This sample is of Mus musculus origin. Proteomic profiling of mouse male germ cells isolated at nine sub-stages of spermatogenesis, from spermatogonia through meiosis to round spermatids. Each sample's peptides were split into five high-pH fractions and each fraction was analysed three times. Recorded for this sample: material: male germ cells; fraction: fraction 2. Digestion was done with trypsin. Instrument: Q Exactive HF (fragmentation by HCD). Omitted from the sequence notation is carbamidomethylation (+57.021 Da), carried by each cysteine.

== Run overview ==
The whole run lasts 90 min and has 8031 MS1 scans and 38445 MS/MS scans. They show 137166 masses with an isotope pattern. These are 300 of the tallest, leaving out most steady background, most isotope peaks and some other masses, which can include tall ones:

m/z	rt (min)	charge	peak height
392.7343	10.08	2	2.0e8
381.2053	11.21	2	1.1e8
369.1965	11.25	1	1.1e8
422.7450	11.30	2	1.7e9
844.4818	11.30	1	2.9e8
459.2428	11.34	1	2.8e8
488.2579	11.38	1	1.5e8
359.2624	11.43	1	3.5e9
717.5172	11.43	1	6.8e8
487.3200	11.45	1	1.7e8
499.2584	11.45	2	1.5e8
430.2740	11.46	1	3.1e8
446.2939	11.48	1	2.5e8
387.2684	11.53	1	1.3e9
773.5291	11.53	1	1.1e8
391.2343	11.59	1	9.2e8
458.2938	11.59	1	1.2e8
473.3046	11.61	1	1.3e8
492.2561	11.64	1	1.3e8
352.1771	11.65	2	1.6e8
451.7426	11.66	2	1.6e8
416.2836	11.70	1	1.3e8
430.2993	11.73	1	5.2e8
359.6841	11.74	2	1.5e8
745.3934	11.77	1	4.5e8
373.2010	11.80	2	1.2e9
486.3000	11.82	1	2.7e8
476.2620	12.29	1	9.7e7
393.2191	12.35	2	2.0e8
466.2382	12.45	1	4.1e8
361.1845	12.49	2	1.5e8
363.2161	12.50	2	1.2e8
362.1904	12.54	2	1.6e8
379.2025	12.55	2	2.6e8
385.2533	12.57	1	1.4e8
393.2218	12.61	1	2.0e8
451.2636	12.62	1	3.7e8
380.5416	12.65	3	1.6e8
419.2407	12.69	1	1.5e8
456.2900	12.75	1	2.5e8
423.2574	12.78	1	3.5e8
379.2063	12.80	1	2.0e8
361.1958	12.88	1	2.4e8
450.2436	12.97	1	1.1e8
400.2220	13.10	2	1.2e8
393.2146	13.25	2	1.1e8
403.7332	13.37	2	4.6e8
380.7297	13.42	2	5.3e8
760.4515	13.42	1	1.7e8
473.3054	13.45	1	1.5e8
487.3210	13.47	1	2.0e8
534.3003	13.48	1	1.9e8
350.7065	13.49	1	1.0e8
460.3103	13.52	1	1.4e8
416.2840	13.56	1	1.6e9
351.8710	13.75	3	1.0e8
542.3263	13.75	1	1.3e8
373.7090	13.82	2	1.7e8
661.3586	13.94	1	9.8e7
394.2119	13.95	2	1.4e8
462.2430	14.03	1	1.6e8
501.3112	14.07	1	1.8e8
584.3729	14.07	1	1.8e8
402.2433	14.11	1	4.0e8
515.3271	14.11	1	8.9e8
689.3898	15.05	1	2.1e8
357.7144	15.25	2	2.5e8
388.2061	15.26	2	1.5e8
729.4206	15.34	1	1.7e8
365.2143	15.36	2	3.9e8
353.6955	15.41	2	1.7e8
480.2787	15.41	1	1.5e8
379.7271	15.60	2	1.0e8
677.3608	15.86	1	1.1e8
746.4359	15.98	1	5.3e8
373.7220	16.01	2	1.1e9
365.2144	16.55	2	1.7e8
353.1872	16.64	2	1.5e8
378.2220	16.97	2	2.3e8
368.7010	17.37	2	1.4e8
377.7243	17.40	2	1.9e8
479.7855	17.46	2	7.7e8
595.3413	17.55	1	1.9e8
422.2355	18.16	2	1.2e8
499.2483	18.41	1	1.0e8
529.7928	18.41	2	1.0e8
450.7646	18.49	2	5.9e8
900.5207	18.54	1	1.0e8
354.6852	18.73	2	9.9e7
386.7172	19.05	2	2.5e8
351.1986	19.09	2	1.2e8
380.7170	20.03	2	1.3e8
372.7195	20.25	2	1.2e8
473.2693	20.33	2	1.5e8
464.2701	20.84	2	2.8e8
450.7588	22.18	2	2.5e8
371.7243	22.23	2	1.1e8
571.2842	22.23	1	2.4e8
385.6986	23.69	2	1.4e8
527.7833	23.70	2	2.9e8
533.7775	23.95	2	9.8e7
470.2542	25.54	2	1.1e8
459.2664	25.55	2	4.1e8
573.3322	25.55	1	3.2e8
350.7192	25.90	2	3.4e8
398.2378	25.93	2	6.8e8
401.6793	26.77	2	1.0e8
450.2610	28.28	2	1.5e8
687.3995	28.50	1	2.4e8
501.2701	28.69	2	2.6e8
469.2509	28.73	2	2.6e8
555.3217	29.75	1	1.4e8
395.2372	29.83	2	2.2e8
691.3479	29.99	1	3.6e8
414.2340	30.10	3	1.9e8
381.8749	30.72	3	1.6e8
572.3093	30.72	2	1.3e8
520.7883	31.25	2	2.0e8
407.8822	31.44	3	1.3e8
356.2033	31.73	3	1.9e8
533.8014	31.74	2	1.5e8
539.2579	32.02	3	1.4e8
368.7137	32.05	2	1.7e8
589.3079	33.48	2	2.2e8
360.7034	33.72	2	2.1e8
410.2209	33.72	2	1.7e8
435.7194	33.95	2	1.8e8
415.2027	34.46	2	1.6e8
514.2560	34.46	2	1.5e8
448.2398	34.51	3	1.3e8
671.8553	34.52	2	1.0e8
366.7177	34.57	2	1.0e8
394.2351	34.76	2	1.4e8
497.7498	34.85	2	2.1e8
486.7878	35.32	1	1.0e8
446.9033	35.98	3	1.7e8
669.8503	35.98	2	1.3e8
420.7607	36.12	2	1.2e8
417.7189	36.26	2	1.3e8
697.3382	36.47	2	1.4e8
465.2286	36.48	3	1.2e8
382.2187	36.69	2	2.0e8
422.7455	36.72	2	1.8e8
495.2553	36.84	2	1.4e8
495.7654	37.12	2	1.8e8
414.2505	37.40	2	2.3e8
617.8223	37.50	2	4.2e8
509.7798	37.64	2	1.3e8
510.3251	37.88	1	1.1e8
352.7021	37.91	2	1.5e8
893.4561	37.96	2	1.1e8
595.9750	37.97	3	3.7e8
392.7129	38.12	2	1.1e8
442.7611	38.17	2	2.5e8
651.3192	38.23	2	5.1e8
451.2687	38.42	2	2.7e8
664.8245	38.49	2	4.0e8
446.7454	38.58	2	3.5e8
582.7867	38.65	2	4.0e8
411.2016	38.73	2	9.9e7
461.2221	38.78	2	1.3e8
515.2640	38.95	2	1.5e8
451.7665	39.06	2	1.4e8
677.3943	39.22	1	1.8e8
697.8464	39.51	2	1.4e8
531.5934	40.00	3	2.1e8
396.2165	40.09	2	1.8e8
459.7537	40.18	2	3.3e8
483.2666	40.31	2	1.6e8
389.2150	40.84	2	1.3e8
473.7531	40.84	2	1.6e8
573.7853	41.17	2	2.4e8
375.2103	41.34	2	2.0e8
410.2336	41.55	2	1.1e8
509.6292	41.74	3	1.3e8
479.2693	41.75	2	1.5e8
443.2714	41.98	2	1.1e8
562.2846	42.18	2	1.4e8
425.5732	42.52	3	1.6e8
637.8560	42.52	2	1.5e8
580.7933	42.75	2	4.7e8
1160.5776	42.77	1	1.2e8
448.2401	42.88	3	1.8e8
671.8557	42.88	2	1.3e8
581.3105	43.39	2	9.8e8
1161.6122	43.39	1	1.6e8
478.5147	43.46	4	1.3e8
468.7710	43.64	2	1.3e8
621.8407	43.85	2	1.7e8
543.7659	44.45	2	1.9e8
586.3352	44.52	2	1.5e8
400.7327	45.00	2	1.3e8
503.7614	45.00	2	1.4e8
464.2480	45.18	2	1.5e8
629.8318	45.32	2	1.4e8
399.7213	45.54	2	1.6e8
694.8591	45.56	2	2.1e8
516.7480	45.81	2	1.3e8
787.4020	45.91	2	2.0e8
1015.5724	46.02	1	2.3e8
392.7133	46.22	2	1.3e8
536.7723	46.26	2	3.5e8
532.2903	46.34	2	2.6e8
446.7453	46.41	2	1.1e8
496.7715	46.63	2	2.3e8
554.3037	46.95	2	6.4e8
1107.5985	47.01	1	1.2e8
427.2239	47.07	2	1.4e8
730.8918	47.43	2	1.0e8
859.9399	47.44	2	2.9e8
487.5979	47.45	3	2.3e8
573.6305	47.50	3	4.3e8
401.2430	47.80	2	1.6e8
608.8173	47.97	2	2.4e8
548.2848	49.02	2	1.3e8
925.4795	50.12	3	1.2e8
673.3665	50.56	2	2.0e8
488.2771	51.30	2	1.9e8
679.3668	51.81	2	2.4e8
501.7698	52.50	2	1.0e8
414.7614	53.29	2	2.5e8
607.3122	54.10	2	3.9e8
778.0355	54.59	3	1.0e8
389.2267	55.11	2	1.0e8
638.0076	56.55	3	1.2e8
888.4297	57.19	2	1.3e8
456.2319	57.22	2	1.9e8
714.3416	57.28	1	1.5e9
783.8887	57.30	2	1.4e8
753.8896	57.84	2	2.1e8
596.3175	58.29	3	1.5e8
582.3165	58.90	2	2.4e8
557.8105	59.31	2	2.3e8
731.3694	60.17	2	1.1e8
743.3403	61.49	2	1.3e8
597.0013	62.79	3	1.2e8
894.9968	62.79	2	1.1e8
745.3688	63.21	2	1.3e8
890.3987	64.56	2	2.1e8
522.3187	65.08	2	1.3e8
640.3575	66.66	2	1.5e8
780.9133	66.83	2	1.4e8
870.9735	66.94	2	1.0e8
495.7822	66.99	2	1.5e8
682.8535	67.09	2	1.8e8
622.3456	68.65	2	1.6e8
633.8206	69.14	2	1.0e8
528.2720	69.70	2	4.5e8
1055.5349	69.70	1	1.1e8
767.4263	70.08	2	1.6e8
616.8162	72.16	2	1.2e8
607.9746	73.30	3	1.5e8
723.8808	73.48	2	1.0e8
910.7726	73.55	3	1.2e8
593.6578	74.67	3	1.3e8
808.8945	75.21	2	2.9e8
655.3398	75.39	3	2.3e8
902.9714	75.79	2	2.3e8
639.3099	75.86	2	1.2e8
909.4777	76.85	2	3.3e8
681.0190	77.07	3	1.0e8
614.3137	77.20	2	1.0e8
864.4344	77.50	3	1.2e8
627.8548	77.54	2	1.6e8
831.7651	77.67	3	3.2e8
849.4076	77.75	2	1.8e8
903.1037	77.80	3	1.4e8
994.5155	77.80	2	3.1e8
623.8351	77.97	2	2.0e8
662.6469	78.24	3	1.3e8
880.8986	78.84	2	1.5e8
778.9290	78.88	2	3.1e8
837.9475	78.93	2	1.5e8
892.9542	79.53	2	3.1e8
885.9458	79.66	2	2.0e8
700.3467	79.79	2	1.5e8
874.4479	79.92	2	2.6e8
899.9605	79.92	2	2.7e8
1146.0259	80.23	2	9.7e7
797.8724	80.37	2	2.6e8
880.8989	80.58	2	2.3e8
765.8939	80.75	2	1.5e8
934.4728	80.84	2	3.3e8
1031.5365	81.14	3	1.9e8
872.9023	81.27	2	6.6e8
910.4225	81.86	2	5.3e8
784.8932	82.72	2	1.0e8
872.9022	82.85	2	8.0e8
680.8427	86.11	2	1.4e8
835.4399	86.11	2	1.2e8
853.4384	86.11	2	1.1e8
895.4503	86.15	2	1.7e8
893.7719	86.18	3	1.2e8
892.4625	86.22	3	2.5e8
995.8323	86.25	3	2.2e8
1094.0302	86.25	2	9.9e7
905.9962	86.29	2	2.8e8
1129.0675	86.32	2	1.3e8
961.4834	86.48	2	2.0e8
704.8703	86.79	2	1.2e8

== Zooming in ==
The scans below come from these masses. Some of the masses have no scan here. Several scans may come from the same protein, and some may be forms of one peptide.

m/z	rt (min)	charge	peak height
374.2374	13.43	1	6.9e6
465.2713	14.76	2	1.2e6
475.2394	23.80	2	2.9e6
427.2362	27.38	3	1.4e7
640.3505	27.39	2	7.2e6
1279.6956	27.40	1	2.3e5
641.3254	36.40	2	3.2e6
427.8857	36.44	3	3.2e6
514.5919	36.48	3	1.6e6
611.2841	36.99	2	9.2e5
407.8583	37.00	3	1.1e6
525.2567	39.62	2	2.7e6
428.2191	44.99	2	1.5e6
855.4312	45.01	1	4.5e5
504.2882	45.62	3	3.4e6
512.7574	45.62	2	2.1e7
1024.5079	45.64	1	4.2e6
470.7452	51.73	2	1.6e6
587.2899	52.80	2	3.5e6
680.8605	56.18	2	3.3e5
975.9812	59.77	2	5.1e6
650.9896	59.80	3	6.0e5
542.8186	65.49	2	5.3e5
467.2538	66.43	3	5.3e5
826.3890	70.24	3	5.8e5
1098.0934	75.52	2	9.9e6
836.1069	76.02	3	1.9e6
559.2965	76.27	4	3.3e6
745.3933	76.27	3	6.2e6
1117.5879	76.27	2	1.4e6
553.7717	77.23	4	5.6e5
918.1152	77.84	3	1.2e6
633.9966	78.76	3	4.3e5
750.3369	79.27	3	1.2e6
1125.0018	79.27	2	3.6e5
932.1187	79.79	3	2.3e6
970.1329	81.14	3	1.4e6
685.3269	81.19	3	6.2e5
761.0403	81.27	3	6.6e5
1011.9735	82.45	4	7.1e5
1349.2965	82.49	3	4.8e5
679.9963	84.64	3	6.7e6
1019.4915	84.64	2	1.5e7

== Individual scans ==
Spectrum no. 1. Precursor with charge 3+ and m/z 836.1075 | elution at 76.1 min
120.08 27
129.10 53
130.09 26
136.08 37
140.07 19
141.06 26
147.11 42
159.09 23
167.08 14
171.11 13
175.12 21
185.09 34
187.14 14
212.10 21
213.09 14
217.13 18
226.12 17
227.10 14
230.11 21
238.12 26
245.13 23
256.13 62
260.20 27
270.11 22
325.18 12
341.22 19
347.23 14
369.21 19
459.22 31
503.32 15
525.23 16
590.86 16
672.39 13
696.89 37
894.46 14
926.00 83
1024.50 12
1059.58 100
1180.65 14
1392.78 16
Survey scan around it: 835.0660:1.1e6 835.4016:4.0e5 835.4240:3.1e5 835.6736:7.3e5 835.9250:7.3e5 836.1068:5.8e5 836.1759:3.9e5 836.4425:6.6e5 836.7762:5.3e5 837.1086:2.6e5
Interpretation: GTEPSALPFVDPN[Deamidated]ARPLAPEVSIK
Confidence: 0.85
Peak identities: 147.11 y1, 260.20 y2, 347.23 y3, 672.39 y6, 590.86 y11 2+, 1392.78 y13, 696.89 y13 2+, 926.00 y17 2+, 129.10 y1-H2O, 130.09 y1-NH3, 141.06 b2-H2O, 270.11 b3-H2O, 525.23 b6-H2O, 238.12 int(PSA-H2O), 256.13 int(PSA), 369.21 int(PSAL), 459.22 int(PFVD), 120.08 imm F

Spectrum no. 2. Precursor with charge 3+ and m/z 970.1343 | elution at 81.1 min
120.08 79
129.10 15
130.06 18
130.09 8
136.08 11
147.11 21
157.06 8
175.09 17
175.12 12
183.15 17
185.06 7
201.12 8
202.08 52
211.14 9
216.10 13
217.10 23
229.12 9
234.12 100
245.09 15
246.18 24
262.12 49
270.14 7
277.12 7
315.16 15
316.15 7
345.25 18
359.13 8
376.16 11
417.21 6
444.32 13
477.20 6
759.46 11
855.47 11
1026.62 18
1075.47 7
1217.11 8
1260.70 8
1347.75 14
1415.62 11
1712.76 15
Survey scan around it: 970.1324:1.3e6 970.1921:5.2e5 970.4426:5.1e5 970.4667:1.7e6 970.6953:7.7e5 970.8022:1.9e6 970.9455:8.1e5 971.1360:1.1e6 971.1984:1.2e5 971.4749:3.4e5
Interpretation: NFNTDEQALEDHFSSFGPISEVVVVK
Confidence: 0.90
Peak identities: 147.11 y1, 246.18 y2, 345.25 y3, 444.32 y4, 759.46 y7, 1026.62 y10, 1260.70 y12, 1347.75 y13, 262.12 b2, 376.16 b3, 477.20 b4, 1075.47 b19 2+, 129.10 y1-H2O, 130.09 y1-NH3, 245.09 b2-NH3, 359.13 b3-NH3, 234.12 a2, 183.15 int(PI-CO), 201.12 int(IS), 211.14 int(PI), 216.10 int(NT), 229.12 int(EV), 316.15 int(SEV), 120.08 imm F

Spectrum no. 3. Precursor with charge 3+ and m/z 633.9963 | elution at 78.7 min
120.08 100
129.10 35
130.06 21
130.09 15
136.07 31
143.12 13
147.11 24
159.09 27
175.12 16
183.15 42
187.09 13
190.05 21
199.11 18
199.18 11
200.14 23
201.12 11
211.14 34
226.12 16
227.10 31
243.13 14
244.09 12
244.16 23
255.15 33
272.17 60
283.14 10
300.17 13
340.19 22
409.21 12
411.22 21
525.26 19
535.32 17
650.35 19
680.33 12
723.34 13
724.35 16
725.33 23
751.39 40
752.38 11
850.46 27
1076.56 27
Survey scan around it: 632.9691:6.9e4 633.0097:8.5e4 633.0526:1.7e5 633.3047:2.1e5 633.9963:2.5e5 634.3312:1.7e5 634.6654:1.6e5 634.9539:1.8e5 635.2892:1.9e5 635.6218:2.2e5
Interpretation: WLPLEANPEVTN[Deamidated]QFLK
Confidence: 0.98
Peak identities: 147.11 y1, 535.32 y4, 650.35 y5, 751.39 y6, 850.46 y7, 1076.56 y9, 752.38 y13 2+, 300.17 b2, 129.10 y1-H2O, 130.09 y1-NH3, 272.17 a2, 183.15 int(LP-CO), 199.11 int(PE-CO), 201.12 int(VT), 211.14 int(LP), 227.10 int(PE), 243.13 int(LE), 244.09 int(N[Deamidated]Q), 340.19 int(PLE), 411.22 int(PLEA), 525.26 int(PLEAN), 120.08 imm F, 159.09 imm W

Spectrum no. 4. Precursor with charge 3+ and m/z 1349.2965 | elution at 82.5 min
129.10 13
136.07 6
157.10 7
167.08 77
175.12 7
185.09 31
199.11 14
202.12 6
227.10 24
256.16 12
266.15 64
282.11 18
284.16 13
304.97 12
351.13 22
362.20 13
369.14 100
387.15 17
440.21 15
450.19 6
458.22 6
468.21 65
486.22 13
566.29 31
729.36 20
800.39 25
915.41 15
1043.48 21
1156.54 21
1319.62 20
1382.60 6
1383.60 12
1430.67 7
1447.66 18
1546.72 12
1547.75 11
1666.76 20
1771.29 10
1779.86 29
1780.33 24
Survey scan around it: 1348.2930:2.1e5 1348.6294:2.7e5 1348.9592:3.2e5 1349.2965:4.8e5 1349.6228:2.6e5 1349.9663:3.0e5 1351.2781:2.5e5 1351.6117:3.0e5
Interpretation: DSPSVPEPEGSQSNDELVKQEMLVQYLQDAYGFSQK isolated at M+3
Confidence: 0.80
Alternative assignments: DSPSVPEPEGSQSN[Deamidated]DELVKQEMLVQYLQDAYGFSQK isolated at M+2 (confidence 0.05)
A deamidated peptide is hard to tell from a heavier isotope of the unmodified one.
Peak identities (top candidate): 362.20 y3, 566.29 y5, 729.36 y6, 800.39 y7, 915.41 y8, 458.22 y8 2+, 1043.48 y9, 1156.54 y10, 1319.62 y11, 1447.66 y12, 1546.72 y13, 387.15 b4, 486.22 b5, 129.10 y1-H2O, 1430.67 y12-NH3, 282.11 b3-H2O, 369.14 b4-H2O, 468.21 b5-H2O, 157.10 int(SP-CO), 167.08 int(SP-H2O), 185.09 int(SP), 199.11 int(PE-CO), 227.10 int(PE), 266.15 int(PSV-H2O), 284.16 int(PSV), 136.07 imm Y

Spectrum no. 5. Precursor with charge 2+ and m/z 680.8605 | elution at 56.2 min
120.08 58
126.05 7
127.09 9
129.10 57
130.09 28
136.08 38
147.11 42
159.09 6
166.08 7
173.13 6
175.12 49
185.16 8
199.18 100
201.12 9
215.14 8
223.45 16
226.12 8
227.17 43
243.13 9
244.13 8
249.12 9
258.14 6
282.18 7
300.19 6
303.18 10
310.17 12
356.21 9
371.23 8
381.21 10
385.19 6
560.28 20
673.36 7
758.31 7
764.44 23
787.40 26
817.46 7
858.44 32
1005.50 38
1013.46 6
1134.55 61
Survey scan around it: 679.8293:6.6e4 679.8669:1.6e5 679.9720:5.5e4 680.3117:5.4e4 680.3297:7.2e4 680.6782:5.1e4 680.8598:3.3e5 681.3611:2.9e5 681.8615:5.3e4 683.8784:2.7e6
Interpretation: IIEFANIQEQR
Confidence: 0.99
Peak identities: 175.12 y1, 303.18 y2, 560.28 y4, 673.36 y5, 787.40 y6, 858.44 y7, 1005.50 y8, 1134.55 y9, 227.17 b2, 356.21 b3, 385.19 y6-H2O 2+, 199.18 a2, 215.14 int(IE-CO), 243.13 int(IE), 120.08 imm F

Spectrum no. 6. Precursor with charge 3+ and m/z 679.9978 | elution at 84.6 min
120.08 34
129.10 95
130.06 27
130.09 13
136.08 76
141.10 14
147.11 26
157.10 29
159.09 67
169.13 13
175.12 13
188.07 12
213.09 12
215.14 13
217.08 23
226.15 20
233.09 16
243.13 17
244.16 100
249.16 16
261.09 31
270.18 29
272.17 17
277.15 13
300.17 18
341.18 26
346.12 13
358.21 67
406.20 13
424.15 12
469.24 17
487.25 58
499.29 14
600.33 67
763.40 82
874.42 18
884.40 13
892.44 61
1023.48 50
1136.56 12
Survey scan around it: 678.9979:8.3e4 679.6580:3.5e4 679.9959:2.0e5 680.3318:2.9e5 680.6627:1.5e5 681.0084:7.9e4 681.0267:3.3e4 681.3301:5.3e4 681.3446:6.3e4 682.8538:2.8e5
Interpretation: GVIWSEETLMEYLENPK
Confidence: 0.99
Peak identities: 147.11 y1, 244.16 y2, 358.21 y3, 487.25 y4, 600.33 y5, 763.40 y6, 892.44 y7, 1023.48 y8, 1136.56 y9, 157.10 b2, 270.18 b3, 130.09 y1-NH3, 226.15 y2-H2O, 341.18 y3-NH3, 469.24 y4-H2O, 874.42 y7-H2O, 129.10 a2, 215.14 int(TL), 217.08 int(SE), 233.09 int(ME-CO), 243.13 int(LE), 249.16 int(YL-CO), 261.09 int(ME), 272.17 int(IW-CO), 277.15 int(YL), 300.17 int(IW), 406.20 int(EYL), 424.15 int(MEY), 136.08 imm Y, 159.09 imm W

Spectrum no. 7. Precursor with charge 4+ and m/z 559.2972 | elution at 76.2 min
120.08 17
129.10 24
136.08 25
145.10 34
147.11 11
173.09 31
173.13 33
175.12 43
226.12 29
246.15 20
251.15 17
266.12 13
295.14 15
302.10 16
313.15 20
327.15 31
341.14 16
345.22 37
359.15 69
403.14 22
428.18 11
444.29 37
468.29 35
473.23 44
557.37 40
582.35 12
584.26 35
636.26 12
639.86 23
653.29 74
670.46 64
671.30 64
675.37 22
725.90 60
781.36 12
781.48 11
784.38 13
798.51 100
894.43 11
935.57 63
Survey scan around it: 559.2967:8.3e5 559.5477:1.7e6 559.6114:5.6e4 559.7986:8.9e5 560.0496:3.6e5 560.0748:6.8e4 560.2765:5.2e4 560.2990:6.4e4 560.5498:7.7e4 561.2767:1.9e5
Interpretation: KDDPQSITADDLHQLLVVAR
Confidence: 0.99
Peak identities: 175.12 y1, 246.15 y2, 345.22 y3, 444.29 y4, 557.37 y5, 670.46 y6, 798.51 y7, 935.57 y8, 468.29 y8 2+, 582.35 y10 2+, 639.86 y11 2+, 675.37 y12 2+, 725.90 y13 2+, 359.15 b3, 584.26 b5, 671.30 b6, 784.38 b7, 226.12 b2-H2O, 341.14 b3-H2O, 653.29 b6-H2O, 327.15 b6-H2O 2+, 145.10 int(TA-CO), 173.09 int(TA), 251.15 int(LH), 266.12 int(HQ), 295.14 int(PQS-H2O), 302.10 int(ADD), 313.15 int(PQS), 403.14 int(TADD), 428.18 int(DPQS)

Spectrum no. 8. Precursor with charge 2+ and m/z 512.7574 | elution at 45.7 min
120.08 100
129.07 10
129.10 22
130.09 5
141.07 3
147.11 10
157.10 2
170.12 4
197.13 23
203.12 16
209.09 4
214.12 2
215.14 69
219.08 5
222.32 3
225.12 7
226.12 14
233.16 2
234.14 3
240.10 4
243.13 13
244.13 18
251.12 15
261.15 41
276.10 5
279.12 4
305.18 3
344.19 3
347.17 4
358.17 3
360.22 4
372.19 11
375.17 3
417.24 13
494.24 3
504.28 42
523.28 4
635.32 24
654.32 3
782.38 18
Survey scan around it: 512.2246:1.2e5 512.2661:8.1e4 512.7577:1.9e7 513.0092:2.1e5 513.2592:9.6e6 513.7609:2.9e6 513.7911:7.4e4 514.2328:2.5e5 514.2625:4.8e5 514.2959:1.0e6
Interpretation: ELFMSGVNK
Confidence: 0.99
Peak identities: 147.11 y1, 261.15 y2, 360.22 y3, 417.24 y4, 504.28 y5, 635.32 y6, 782.38 y7, 243.13 b2, 129.10 y1-H2O, 130.09 y1-NH3, 244.13 y2-NH3, 225.12 b2-H2O, 372.19 b3-H2O, 215.14 a2, 157.10 int(GV), 214.12 int(VN), 219.08 int(MS), 251.12 int(FM-CO), 276.10 int(MSG), 279.12 int(FM), 358.17 int(SGVN), 375.17 int(MSGV), 120.08 imm F

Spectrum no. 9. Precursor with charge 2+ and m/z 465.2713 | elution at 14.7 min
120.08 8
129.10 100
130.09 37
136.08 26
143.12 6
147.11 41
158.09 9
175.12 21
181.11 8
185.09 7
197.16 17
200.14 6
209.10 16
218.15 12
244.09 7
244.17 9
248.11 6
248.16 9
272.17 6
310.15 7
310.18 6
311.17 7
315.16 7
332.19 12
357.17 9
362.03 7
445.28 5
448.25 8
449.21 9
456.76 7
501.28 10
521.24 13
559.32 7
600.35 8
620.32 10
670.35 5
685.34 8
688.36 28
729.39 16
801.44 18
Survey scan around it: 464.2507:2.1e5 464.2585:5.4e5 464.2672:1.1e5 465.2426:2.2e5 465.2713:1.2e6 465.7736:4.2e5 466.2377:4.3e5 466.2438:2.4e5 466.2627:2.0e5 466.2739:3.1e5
Interpretation: KIENLNAK
Confidence: 0.99
Peak identities: 147.11 y1, 218.15 y2, 332.19 y3, 445.28 y4, 559.32 y5, 688.36 y6, 801.44 y7, 129.10 y1-H2O, 130.09 y1-NH3, 200.14 y2-H2O, 315.16 y3-NH3, 670.35 y6-H2O, 456.76 p-NH3 2+, 357.17 int(IEN)

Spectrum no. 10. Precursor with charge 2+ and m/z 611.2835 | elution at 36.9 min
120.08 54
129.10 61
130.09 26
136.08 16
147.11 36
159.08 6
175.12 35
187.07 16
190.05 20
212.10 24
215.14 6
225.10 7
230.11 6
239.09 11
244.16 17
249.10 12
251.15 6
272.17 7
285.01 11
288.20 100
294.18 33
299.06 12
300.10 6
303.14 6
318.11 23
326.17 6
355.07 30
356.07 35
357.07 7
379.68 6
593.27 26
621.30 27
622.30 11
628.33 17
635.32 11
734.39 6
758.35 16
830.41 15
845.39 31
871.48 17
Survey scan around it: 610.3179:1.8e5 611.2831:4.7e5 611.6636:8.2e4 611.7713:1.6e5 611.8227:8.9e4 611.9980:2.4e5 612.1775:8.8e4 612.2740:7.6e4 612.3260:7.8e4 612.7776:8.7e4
Interpretation: ASAFSHSMDLR
Confidence: 0.99
Peak identities: 175.12 y1, 288.20 y2, 621.30 y5, 758.35 y6, 379.68 y6 2+, 845.39 y7, 159.08 b2, 230.11 b3, 212.10 b3-H2O, 120.08 imm F

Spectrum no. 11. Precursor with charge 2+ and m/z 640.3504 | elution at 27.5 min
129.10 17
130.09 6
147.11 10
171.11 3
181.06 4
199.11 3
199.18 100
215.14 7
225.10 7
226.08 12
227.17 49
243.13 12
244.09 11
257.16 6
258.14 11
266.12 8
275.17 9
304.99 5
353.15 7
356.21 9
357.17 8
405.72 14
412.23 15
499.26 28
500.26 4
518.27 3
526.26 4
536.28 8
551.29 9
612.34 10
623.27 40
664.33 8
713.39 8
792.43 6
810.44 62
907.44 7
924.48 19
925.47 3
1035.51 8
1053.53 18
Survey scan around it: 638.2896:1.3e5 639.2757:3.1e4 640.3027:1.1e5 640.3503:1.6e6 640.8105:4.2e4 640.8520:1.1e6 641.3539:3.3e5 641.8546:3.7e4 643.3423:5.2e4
Interpretation: LLENPTISHQK
Confidence: 0.99
Peak identities: 147.11 y1, 275.17 y2, 412.23 y3, 499.26 y4, 612.34 y5, 713.39 y6, 810.44 y7, 405.72 y7 2+, 924.48 y8, 1053.53 y9, 227.17 b2, 356.21 b3, 129.10 y1-H2O, 130.09 y1-NH3, 257.16 y2-H2O, 258.14 y2-NH3, 792.43 y7-H2O, 1035.51 y9-H2O, 518.27 y9-H2O 2+, 199.18 a2, 171.11 int(PT-CO), 199.11 int(PT), 215.14 int(TI), 225.10 int(SH), 226.08 int(EN-H2O), 243.13 int(LE), 244.09 int(EN), 266.12 int(HQ), 353.15 int(SHQ), 357.17 int(LEN), 536.28 int(PTISH), 664.33 int(PTISHQ)

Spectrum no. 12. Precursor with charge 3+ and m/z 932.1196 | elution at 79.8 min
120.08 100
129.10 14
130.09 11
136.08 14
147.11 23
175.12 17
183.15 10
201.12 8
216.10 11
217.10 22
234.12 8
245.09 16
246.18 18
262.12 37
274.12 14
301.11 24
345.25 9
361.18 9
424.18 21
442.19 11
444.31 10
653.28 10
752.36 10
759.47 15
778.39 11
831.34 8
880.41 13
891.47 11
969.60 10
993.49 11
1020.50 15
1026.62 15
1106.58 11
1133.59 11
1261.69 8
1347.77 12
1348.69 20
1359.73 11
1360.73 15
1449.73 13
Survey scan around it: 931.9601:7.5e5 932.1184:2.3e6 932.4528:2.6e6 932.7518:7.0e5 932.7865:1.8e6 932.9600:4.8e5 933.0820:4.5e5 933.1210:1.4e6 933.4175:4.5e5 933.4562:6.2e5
Compared with scan 2, this peptide measures about 114.04 Da lighter. Shared peaks include that scan's y1, y2, y3, y4, y7, y10 and y13. Moved by the same mass: scan 2's b3 to 262.12 (b2 here).
Interpretation: FNTDEQALEDHFSSFGPISEVVVVK
Confidence: 0.90
Peak identities: 147.11 y1, 246.18 y2, 345.25 y3, 444.31 y4, 759.47 y7, 969.60 y9, 1026.62 y10, 1347.77 y13, 262.12 b2, 129.10 y1-H2O, 130.09 y1-NH3, 245.09 b2-NH3, 234.12 a2, 201.12 int(IS), 216.10 int(NT), 120.08 imm F

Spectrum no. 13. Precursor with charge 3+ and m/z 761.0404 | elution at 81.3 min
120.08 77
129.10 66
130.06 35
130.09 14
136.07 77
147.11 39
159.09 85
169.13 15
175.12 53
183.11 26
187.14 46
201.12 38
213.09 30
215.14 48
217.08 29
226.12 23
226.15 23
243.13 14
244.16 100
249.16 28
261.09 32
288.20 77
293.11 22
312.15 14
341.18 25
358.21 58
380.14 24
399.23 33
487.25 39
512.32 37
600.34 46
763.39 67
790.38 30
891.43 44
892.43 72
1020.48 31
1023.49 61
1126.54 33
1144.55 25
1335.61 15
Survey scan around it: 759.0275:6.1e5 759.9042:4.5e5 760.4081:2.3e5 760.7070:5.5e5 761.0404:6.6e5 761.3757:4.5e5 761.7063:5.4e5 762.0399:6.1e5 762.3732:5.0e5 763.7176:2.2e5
Interpretation: NKGVIWSEETLMEYLENPK isolated at M+1
Confidence: 0.99
Peak identities: 147.11 y1, 244.16 y2, 358.21 y3, 487.25 y4, 600.34 y5, 763.39 y6, 892.43 y7, 1023.49 y8, 399.23 b4, 512.32 b5, 1144.55 b10, 129.10 y1-H2O, 130.09 y1-NH3, 226.15 y2-H2O, 341.18 y3-NH3, 226.12 b2-NH3, 187.14 int(TL-CO), 215.14 int(TL), 217.08 int(SE), 243.13 int(LE), 261.09 int(ME), 293.11 int(EY), 136.07 imm Y, 159.09 imm W

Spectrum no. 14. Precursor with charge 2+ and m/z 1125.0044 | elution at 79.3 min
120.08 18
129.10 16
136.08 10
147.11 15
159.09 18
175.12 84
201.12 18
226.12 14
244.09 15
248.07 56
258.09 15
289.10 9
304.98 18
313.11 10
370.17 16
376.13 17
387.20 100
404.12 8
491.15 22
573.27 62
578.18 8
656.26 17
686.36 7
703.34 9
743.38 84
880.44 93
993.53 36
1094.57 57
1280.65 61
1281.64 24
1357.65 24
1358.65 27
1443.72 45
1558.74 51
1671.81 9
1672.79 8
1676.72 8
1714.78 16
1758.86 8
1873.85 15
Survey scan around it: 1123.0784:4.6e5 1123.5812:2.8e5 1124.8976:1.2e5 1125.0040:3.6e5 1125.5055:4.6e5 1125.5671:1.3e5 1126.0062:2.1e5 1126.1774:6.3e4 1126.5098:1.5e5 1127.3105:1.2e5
Interpretation: SCQDSLDYWTIHGLWPDR
Confidence: 0.99
Peak identities: 175.12 y1, 387.20 y3, 573.27 y4, 686.36 y5, 743.38 y6, 880.44 y7, 993.53 y8, 1094.57 y9, 1280.65 y10, 1443.72 y11, 1558.74 y12, 1671.81 y13, 1758.86 y14, 1873.85 y15, 248.07 b2, 376.13 b3, 491.15 b4, 578.18 b5, 1676.72 b14, 370.17 y3-NH3, 201.12 int(SL), 244.09 int(QD), 289.10 int(CQ), 404.12 int(CQD), 136.08 imm Y, 159.09 imm W

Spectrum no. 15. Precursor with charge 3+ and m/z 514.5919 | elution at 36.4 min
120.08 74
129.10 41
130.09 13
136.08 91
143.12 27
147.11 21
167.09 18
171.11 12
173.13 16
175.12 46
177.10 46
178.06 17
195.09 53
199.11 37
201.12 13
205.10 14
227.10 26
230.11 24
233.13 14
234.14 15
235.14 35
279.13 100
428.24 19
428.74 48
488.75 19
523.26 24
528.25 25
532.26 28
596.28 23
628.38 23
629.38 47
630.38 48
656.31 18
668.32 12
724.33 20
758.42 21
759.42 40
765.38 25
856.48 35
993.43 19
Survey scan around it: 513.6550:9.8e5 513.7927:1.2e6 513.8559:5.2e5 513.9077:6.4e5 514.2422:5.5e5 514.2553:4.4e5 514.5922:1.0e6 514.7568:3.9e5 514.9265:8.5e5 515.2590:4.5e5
Interpretation: GHLSRPEAQSLSPY
Confidence: 0.80
Peak identities: 279.13 y2, 765.38 y7, 195.09 b2, 488.75 b9 2+, 532.26 b10 2+, 523.26 b10-H2O 2+, 167.09 a2, 136.08 imm Y

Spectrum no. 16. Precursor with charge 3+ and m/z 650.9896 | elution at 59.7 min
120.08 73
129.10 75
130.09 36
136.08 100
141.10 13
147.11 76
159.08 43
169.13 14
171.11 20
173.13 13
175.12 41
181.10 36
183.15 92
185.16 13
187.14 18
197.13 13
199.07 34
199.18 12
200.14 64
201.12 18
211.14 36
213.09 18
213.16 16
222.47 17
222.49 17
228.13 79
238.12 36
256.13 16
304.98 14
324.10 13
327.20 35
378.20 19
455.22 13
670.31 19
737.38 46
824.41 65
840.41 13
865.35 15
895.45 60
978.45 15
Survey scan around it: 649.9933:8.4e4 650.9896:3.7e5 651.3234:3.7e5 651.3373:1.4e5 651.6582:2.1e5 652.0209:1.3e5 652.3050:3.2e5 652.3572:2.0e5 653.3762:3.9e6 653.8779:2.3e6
Interpretation: GTPIPDSSSTLASGEFTGVK
Confidence: 0.90
Peak identities: 147.11 y1, 737.38 y7, 824.41 y8, 895.45 y9, 159.08 b2, 256.13 b3, 129.10 y1-H2O, 130.09 y1-NH3, 238.12 b3-H2O, 228.13 a3, 120.08 imm F

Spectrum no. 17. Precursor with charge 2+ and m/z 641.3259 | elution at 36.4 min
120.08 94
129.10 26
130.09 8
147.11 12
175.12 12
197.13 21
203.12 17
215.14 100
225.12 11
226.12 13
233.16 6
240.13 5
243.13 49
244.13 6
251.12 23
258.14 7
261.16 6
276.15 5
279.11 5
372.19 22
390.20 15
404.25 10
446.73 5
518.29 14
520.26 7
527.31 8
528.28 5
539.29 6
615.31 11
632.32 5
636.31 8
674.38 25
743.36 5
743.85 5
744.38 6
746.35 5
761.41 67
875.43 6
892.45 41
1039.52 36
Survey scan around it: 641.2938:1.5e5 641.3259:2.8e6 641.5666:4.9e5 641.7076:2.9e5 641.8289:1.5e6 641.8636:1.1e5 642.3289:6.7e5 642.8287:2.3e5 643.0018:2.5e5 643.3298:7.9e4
Compared with scan 8, the neutral mass is about 257.14 Da heavier. Recurring here: scan 8's b2 and y1. Shifted by that mass: that scan's y2 to 518.29 (y4 here), y4 to 674.38 (y6 here), y5 to 761.41 (y7 here), y6 to 892.45 (y8 here), y7 to 1039.52 (y9 here).
Interpretation: ELFMSGVNKEK
Confidence: 0.99
Peak identities: 147.11 y1, 276.15 y2, 404.25 y3, 518.29 y4, 674.38 y6, 761.41 y7, 892.45 y8, 446.73 y8 2+, 1039.52 y9, 520.26 y9 2+, 243.13 b2, 390.20 b3, 129.10 y1-H2O, 130.09 y1-NH3, 258.14 y2-H2O, 875.43 y8-NH3, 225.12 b2-H2O, 372.19 b3-H2O, 746.35 b7-H2O, 215.14 a2, 632.32 p-H2O 2+, 226.12 int(SGV-H2O), 233.16 int(LF-CO), 244.13 int(SGV), 251.12 int(FM-CO), 261.16 int(LF), 279.11 int(FM), 120.08 imm F

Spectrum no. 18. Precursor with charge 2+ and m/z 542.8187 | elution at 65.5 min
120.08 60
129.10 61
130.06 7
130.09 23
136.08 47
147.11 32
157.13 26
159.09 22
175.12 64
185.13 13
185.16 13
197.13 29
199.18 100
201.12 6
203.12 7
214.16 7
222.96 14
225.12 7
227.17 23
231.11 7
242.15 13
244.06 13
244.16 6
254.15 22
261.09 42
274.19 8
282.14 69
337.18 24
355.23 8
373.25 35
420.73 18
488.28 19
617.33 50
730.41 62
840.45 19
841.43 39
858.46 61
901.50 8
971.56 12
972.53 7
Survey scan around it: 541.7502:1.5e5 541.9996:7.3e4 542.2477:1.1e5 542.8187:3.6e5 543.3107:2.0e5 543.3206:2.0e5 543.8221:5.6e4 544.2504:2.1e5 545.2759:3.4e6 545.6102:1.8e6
Interpretation: LLQLEDVVR
Confidence: 0.99
Peak identities: 175.12 y1, 274.19 y2, 373.25 y3, 488.28 y4, 617.33 y5, 730.41 y6, 858.46 y7, 971.56 y8, 227.17 b2, 355.23 b3, 840.45 y7-H2O, 841.43 y7-NH3, 420.73 y7-H2O 2+, 199.18 a2, 214.16 int(LQ-CO), 242.15 int(LQ)

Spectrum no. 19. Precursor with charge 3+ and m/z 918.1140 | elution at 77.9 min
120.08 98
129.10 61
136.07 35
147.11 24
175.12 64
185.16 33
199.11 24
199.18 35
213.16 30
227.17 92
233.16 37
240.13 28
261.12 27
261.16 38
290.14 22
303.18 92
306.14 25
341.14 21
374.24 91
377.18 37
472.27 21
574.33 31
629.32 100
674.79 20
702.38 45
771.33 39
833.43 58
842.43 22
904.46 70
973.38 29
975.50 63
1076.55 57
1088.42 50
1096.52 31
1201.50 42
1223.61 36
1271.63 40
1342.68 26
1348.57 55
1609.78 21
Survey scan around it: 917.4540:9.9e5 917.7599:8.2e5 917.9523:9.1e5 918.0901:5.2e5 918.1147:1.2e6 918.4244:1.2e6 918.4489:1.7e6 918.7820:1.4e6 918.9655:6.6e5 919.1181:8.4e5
Interpretation: LVASLQDSSLEEEQFTAAMQTQGLR
Confidence: 0.90
Peak identities: 175.12 y1, 574.33 y5, 702.38 y6, 833.43 y7, 904.46 y8, 975.50 y9, 1076.55 y10, 1223.61 y11, 213.16 b2, 185.16 a2, 377.18 int(QFT), 120.08 imm F

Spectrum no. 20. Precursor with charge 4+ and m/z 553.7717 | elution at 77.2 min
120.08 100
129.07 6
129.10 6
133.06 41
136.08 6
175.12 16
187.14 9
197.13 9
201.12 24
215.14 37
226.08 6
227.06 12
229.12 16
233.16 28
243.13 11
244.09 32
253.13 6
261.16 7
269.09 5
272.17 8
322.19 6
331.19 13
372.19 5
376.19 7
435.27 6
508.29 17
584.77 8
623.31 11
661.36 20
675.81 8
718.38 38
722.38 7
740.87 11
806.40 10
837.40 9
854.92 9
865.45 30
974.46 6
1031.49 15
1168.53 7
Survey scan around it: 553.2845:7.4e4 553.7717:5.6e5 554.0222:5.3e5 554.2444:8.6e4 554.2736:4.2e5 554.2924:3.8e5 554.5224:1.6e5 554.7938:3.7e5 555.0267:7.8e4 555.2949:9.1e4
Interpretation: DQFLDILQAHGHDVN[Deamidated]SFVR
Confidence: 0.99
Peak identities: 175.12 y1, 508.29 y4, 623.31 y5, 722.38 y6, 837.40 y7, 974.46 y8, 1031.49 y9, 584.77 y10 2+, 740.87 y13 2+, 854.92 y15 2+, 244.09 b2, 675.81 y12-NH3 2+, 226.08 b2-H2O, 227.06 b2-NH3, 201.12 int(LD-CO), 229.12 int(LD), 233.16 int(FL-CO), 261.16 int(FL), 376.19 int(FLD), 120.08 imm F

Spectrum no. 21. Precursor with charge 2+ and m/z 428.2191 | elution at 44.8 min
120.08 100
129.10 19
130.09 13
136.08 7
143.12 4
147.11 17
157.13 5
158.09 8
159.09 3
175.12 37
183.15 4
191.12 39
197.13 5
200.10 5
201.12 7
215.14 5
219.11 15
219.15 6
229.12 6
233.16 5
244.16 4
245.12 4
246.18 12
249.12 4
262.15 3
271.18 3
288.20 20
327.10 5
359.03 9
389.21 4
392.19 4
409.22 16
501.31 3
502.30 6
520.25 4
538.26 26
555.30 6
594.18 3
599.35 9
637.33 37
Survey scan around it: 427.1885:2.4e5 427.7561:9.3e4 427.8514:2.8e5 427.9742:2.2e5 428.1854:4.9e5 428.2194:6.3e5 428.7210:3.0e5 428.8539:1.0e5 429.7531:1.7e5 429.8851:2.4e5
Interpretation: AFVEFSR
Confidence: 0.99
Peak identities: 175.12 y1, 262.15 y2, 409.22 y3, 538.26 y4, 637.33 y5, 219.11 b2, 158.09 y1-NH3, 245.12 y2-NH3, 392.19 y3-NH3, 520.25 y4-H2O, 191.12 a2, 201.12 int(VE-CO), 229.12 int(VE), 120.08 imm F

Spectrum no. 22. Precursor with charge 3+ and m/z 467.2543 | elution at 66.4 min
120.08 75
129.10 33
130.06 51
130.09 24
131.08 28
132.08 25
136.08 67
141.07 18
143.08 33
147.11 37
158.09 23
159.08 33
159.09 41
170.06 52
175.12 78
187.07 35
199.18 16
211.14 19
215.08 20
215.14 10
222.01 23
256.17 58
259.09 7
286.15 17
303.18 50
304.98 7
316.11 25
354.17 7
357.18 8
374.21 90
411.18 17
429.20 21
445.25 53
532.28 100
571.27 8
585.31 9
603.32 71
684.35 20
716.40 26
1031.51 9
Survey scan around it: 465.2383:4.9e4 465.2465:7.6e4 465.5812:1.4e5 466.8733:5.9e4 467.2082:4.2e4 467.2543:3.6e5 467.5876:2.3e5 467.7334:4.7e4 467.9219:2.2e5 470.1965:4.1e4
Interpretation: AALLGEELASAAGAR
Confidence: 0.99
Peak identities: 175.12 y1, 303.18 y3, 374.21 y4, 445.25 y5, 532.28 y6, 603.32 y7, 716.40 y8, 1031.51 y11, 143.08 b2, 256.17 b3, 684.35 b7, 158.09 y1-NH3, 286.15 y3-NH3, 357.18 y4-NH3, 585.31 y7-H2O, 131.08 int(AS-CO), 141.07 int(AS-H2O), 159.08 int(AS), 187.07 int(GE), 259.09 int(EE), 316.11 int(GEE), 429.20 int(LGEE)

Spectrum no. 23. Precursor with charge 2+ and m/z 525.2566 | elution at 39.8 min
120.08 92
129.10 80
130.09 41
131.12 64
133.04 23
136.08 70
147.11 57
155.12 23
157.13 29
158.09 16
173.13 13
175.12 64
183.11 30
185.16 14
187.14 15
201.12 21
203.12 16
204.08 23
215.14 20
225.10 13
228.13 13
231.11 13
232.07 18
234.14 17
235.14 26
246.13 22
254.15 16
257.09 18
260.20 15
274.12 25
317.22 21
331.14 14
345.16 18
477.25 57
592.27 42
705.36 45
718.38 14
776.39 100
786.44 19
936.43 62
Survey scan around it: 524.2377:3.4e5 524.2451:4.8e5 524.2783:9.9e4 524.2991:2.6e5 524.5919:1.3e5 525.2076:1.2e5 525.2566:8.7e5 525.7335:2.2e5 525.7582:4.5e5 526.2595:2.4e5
Interpretation: ICALDCGLK
Confidence: 0.99
Peak identities: 147.11 y1, 260.20 y2, 317.22 y3, 477.25 y4, 592.27 y5, 705.36 y6, 776.39 y7, 936.43 y8, 274.12 b2, 345.16 b3, 129.10 y1-H2O, 130.09 y1-NH3, 246.13 a2, 331.14 int(CGL), 133.04 imm C(cam)

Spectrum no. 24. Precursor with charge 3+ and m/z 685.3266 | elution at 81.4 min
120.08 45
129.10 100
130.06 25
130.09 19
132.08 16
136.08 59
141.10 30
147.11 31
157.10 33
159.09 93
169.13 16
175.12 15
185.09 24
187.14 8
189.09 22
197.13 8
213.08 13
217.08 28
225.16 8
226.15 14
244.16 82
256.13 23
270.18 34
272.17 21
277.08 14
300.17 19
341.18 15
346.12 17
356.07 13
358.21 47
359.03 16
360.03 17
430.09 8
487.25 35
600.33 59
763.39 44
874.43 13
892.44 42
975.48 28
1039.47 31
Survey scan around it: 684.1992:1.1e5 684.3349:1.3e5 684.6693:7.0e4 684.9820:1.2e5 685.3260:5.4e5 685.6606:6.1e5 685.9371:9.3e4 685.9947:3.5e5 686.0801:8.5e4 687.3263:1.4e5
Compared with scan 6, this peptide measures about 15.99 Da heavier. The peaks in common include scan 6's b3, y1, y2, y3, y4, y5, y6 and y7. Moved by the same mass: scan 6's y8 to 1039.47.
Interpretation: GVIWSEETLM[Oxidation]EYLENPK
Confidence: 0.99
Peak identities: 147.11 y1, 244.16 y2, 358.21 y3, 487.25 y4, 600.33 y5, 763.39 y6, 892.44 y7, 1039.47 y8, 157.10 b2, 270.18 b3, 130.09 y1-NH3, 226.15 y2-H2O, 341.18 y3-NH3, 874.43 y7-H2O, 129.10 a2, 189.09 int(SE-CO), 217.08 int(SE), 272.17 int(IW-CO), 277.08 int(M[Oxidation]E), 300.17 int(IW), 346.12 int(SEE), 136.08 imm Y, 159.09 imm W

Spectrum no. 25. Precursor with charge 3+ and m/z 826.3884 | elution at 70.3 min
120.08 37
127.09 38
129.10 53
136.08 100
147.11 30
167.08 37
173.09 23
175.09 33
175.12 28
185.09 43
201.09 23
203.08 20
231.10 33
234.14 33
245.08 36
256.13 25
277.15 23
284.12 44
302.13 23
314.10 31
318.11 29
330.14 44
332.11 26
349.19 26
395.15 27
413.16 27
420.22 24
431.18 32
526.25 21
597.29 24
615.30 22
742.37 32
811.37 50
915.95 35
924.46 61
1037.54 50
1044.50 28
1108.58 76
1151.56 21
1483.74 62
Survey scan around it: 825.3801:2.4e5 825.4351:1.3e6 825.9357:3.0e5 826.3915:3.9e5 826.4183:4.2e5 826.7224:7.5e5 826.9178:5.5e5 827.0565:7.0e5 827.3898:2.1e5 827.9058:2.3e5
Interpretation: AMDESIPSYPGTAIATHDSIWSK
Confidence: 0.90
Peak identities: 147.11 y1, 234.14 y2, 420.22 y3, 1044.50 y9, 1483.74 y14, 742.37 y14 2+, 915.95 y17 2+, 203.08 b2, 318.11 b3, 129.10 y1-H2O, 175.09 a2, 256.13 int(PGT), 314.10 int(DES-H2O), 332.11 int(DES), 136.08 imm Y

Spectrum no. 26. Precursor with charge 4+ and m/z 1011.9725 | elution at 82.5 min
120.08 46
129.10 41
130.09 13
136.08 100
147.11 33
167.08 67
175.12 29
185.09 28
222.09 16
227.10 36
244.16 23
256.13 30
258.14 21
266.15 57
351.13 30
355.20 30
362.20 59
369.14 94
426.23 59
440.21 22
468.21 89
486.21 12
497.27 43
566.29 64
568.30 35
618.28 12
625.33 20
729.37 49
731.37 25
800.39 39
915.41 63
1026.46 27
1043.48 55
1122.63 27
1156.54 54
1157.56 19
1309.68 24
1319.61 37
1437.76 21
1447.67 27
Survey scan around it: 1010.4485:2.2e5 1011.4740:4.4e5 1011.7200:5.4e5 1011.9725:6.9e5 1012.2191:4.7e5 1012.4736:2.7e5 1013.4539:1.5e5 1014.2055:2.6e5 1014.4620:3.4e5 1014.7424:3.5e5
Interpretation: DSPSVPEPEGSQSNDELVKQEMLVQYLQDAYGFSQK isolated at M+2
Confidence: 0.85
Peak identities: 147.11 y1, 362.20 y3, 566.29 y5, 800.39 y7, 915.41 y8, 1043.48 y9, 1156.54 y10, 1319.61 y11, 1447.67 y12, 486.21 b5, 129.10 y1-H2O, 130.09 y1-NH3, 258.14 y2-NH3, 1026.46 y9-NH3, 369.14 b4-H2O, 468.21 b5-H2O, 167.08 int(SP-H2O), 185.09 int(SP), 227.10 int(PE), 120.08 imm F, 136.08 imm Y

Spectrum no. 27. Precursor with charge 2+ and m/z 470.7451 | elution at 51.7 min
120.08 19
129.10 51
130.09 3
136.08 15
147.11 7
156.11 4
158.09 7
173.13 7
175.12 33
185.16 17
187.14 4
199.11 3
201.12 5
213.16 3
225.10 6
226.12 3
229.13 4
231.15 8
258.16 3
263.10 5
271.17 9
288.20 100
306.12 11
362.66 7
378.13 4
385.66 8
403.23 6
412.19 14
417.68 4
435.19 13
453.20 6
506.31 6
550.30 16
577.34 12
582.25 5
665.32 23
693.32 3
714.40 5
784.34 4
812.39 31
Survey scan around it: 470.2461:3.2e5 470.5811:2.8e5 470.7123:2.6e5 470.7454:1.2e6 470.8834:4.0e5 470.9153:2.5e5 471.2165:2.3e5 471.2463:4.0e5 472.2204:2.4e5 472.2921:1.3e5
Interpretation: KFDFDLR
Confidence: 0.99
Peak identities: 175.12 y1, 288.20 y2, 403.23 y3, 550.30 y4, 665.32 y5, 812.39 y6, 158.09 y1-NH3, 271.17 y2-NH3, 258.16 b2-H2O, 263.10 int(FD), 378.13 int(DFD), 120.08 imm F
Likely also present: HSIEDIHAFAIR (3+), giving 225.10 b2, 506.31 y4, 577.34 y5, 582.25 b5, 714.40 y6

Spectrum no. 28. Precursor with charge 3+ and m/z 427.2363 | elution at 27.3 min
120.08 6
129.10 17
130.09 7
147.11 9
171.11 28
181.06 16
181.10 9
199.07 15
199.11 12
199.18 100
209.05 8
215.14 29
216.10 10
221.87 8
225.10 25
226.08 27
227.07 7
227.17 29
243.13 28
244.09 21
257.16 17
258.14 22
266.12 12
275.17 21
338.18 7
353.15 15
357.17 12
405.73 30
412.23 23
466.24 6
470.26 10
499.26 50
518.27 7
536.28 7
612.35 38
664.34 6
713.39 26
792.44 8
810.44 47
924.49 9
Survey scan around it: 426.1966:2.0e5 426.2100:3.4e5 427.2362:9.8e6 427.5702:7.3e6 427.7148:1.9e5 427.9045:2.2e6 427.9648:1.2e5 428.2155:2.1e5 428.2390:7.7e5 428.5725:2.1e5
Same neutral mass as scan 11, in a different charge state and at about the same time. Shared peaks include scan 11's y2, y3, y4, y5, y6, y7, y7 2+ and y8.
Interpretation: LLENPTISHQK
Confidence: 0.99
Peak identities: 147.11 y1, 275.17 y2, 412.23 y3, 499.26 y4, 612.35 y5, 713.39 y6, 810.44 y7, 405.73 y7 2+, 924.49 y8, 227.17 b2, 470.26 b4, 129.10 y1-H2O, 130.09 y1-NH3, 257.16 y2-H2O, 258.14 y2-NH3, 792.44 y7-H2O, 199.18 a2, 171.11 int(PT-CO), 181.10 int(PT-H2O), 199.11 int(PT), 215.14 int(TI), 216.10 int(EN-CO), 225.10 int(SH), 226.08 int(EN-H2O), 243.13 int(LE), 244.09 int(EN), 266.12 int(HQ), 338.18 int(ISH), 353.15 int(SHQ), 466.24 int(ISHQ), 536.28 int(PTISH), 664.34 int(PTISHQ)

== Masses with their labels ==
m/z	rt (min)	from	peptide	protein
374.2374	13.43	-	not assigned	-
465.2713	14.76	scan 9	KIENLNAK	Akap9
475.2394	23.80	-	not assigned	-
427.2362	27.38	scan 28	LLENPTISHQK	Ncapd2
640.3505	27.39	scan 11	LLENPTISHQK	Ncapd2
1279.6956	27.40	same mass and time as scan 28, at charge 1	LLENPTISHQK	Ncapd2
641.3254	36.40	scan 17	ELFMSGVNKEK	Slc25a31
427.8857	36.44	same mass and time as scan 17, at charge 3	ELFMSGVNKEK	Slc25a31
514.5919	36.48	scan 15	GHLSRPEAQSLSPY (uncertain)	Mta2, if the peptide is right
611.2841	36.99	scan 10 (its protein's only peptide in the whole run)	ASAFSHSMDLR	Lipe (or a close relative) (rests on one peptide)
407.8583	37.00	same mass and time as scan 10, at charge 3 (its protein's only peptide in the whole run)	ASAFSHSMDLR	Lipe (or a close relative) (rests on one peptide)
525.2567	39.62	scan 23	ICALDCGLK	Cad
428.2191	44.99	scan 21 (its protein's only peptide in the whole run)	AFVEFSR	Tdrd9 (rests on one peptide)
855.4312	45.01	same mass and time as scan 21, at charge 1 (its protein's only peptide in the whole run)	AFVEFSR	Tdrd9 (rests on one peptide)
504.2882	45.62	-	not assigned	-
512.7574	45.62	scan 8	ELFMSGVNK	Slc25a31
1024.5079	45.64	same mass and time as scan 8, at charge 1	ELFMSGVNK	Slc25a31
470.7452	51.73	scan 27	KFDFDLR	Gigyf1
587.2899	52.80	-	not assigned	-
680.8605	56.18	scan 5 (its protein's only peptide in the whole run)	IIEFANIQEQR	Mns1 (rests on one peptide)
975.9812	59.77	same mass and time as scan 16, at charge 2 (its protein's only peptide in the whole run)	GTPIPDSSSTLASGEFTGVK	Eps15l1 (rests on one peptide)
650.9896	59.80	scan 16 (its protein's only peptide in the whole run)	GTPIPDSSSTLASGEFTGVK	Eps15l1 (rests on one peptide)
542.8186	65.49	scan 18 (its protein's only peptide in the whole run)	LLQLEDVVR	Ninl (rests on one peptide)
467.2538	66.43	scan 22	AALLGEELASAAGAR	Calcoco1
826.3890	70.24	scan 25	AMDESIPSYPGTAIATHDSIWSK	Akap9
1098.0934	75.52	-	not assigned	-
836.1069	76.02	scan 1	GTEPSALPFVDPN[Deamidated]ARPLAPEVSIK	Cad
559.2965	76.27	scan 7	KDDPQSITADDLHQLLVVAR	Mcmbp
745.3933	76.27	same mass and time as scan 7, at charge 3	KDDPQSITADDLHQLLVVAR	Mcmbp
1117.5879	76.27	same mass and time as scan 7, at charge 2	KDDPQSITADDLHQLLVVAR	Mcmbp
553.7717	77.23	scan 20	DQFLDILQAHGHDVN[Deamidated]SFVR	Ncapd2
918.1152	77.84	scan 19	LVASLQDSSLEEEQFTAAMQTQGLR	Gigyf1
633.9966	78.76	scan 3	WLPLEANPEVTN[Deamidated]QFLK	Uchl3 (or a close relative)
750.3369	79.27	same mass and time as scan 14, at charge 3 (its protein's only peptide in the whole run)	SCQDSLDYWTIHGLWPDR	Rnaset2b (rests on one peptide)
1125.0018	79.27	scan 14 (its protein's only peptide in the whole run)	SCQDSLDYWTIHGLWPDR	Rnaset2b (rests on one peptide)
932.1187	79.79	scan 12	FNTDEQALEDHFSSFGPISEVVVVK	Rbm3
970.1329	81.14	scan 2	NFNTDEQALEDHFSSFGPISEVVVVK	Rbm3
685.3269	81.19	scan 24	GVIWSEETLM[Oxidation]EYLENPK	Cyct
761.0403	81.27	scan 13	NKGVIWSEETLMEYLENPK isolated at M+1	Cyct
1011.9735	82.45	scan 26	DSPSVPEPEGSQSNDELVKQEMLVQYLQDAYGFSQK isolated at M+2	Ncapd2
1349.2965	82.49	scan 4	DSPSVPEPEGSQSNDELVKQEMLVQYLQDAYGFSQK isolated at M+3 (uncertain)	Ncapd2
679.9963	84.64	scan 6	GVIWSEETLMEYLENPK	Cyct
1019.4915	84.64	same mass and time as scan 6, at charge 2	GVIWSEETLMEYLENPK	Cyct

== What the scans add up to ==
- Scans 1 and 23: 2 peptides of Multifunctional protein CAD (Cad, B2RQC6). These scans cover residues 142-165 and 178-186 of its 2225 residues.
- Scans 2 and 12: 2 peptides of RNA-binding protein 3 (Rbm3, O89086). These scans cover residues 14-39 of its 153 residues.
- Scans 4, 11, 20, 26 and 28: 3 peptides of Condensin complex subunit 1 (Ncapd2, Q8K2Z4). These scans cover residues 205-215, 363-381 and 588-623 of its 1392 residues.
- Scans 6, 13 and 24: 2 peptides of Cytochrome c, testis-specific (Cyct, P00015). These scans cover residues 55-73 of its 105 residues.
- Scans 8 and 17: 2 peptides of ADP/ATP translocase 4 (Slc25a31, Q3V132). These scans cover residues 110-120 of its 320 residues.
- Scans 9 and 25: 2 peptides of A-kinase anchor protein 9 (Akap9, Q70FJ1). These scans cover residues 294-301 and 1751-1773 of its 3797 residues.
- Scans 19 and 27: 2 peptides of GRB10-interacting GYF protein 1 (Gigyf1, Q99MR1). These scans cover residues 247-253 and 437-461 of its 1044 residues.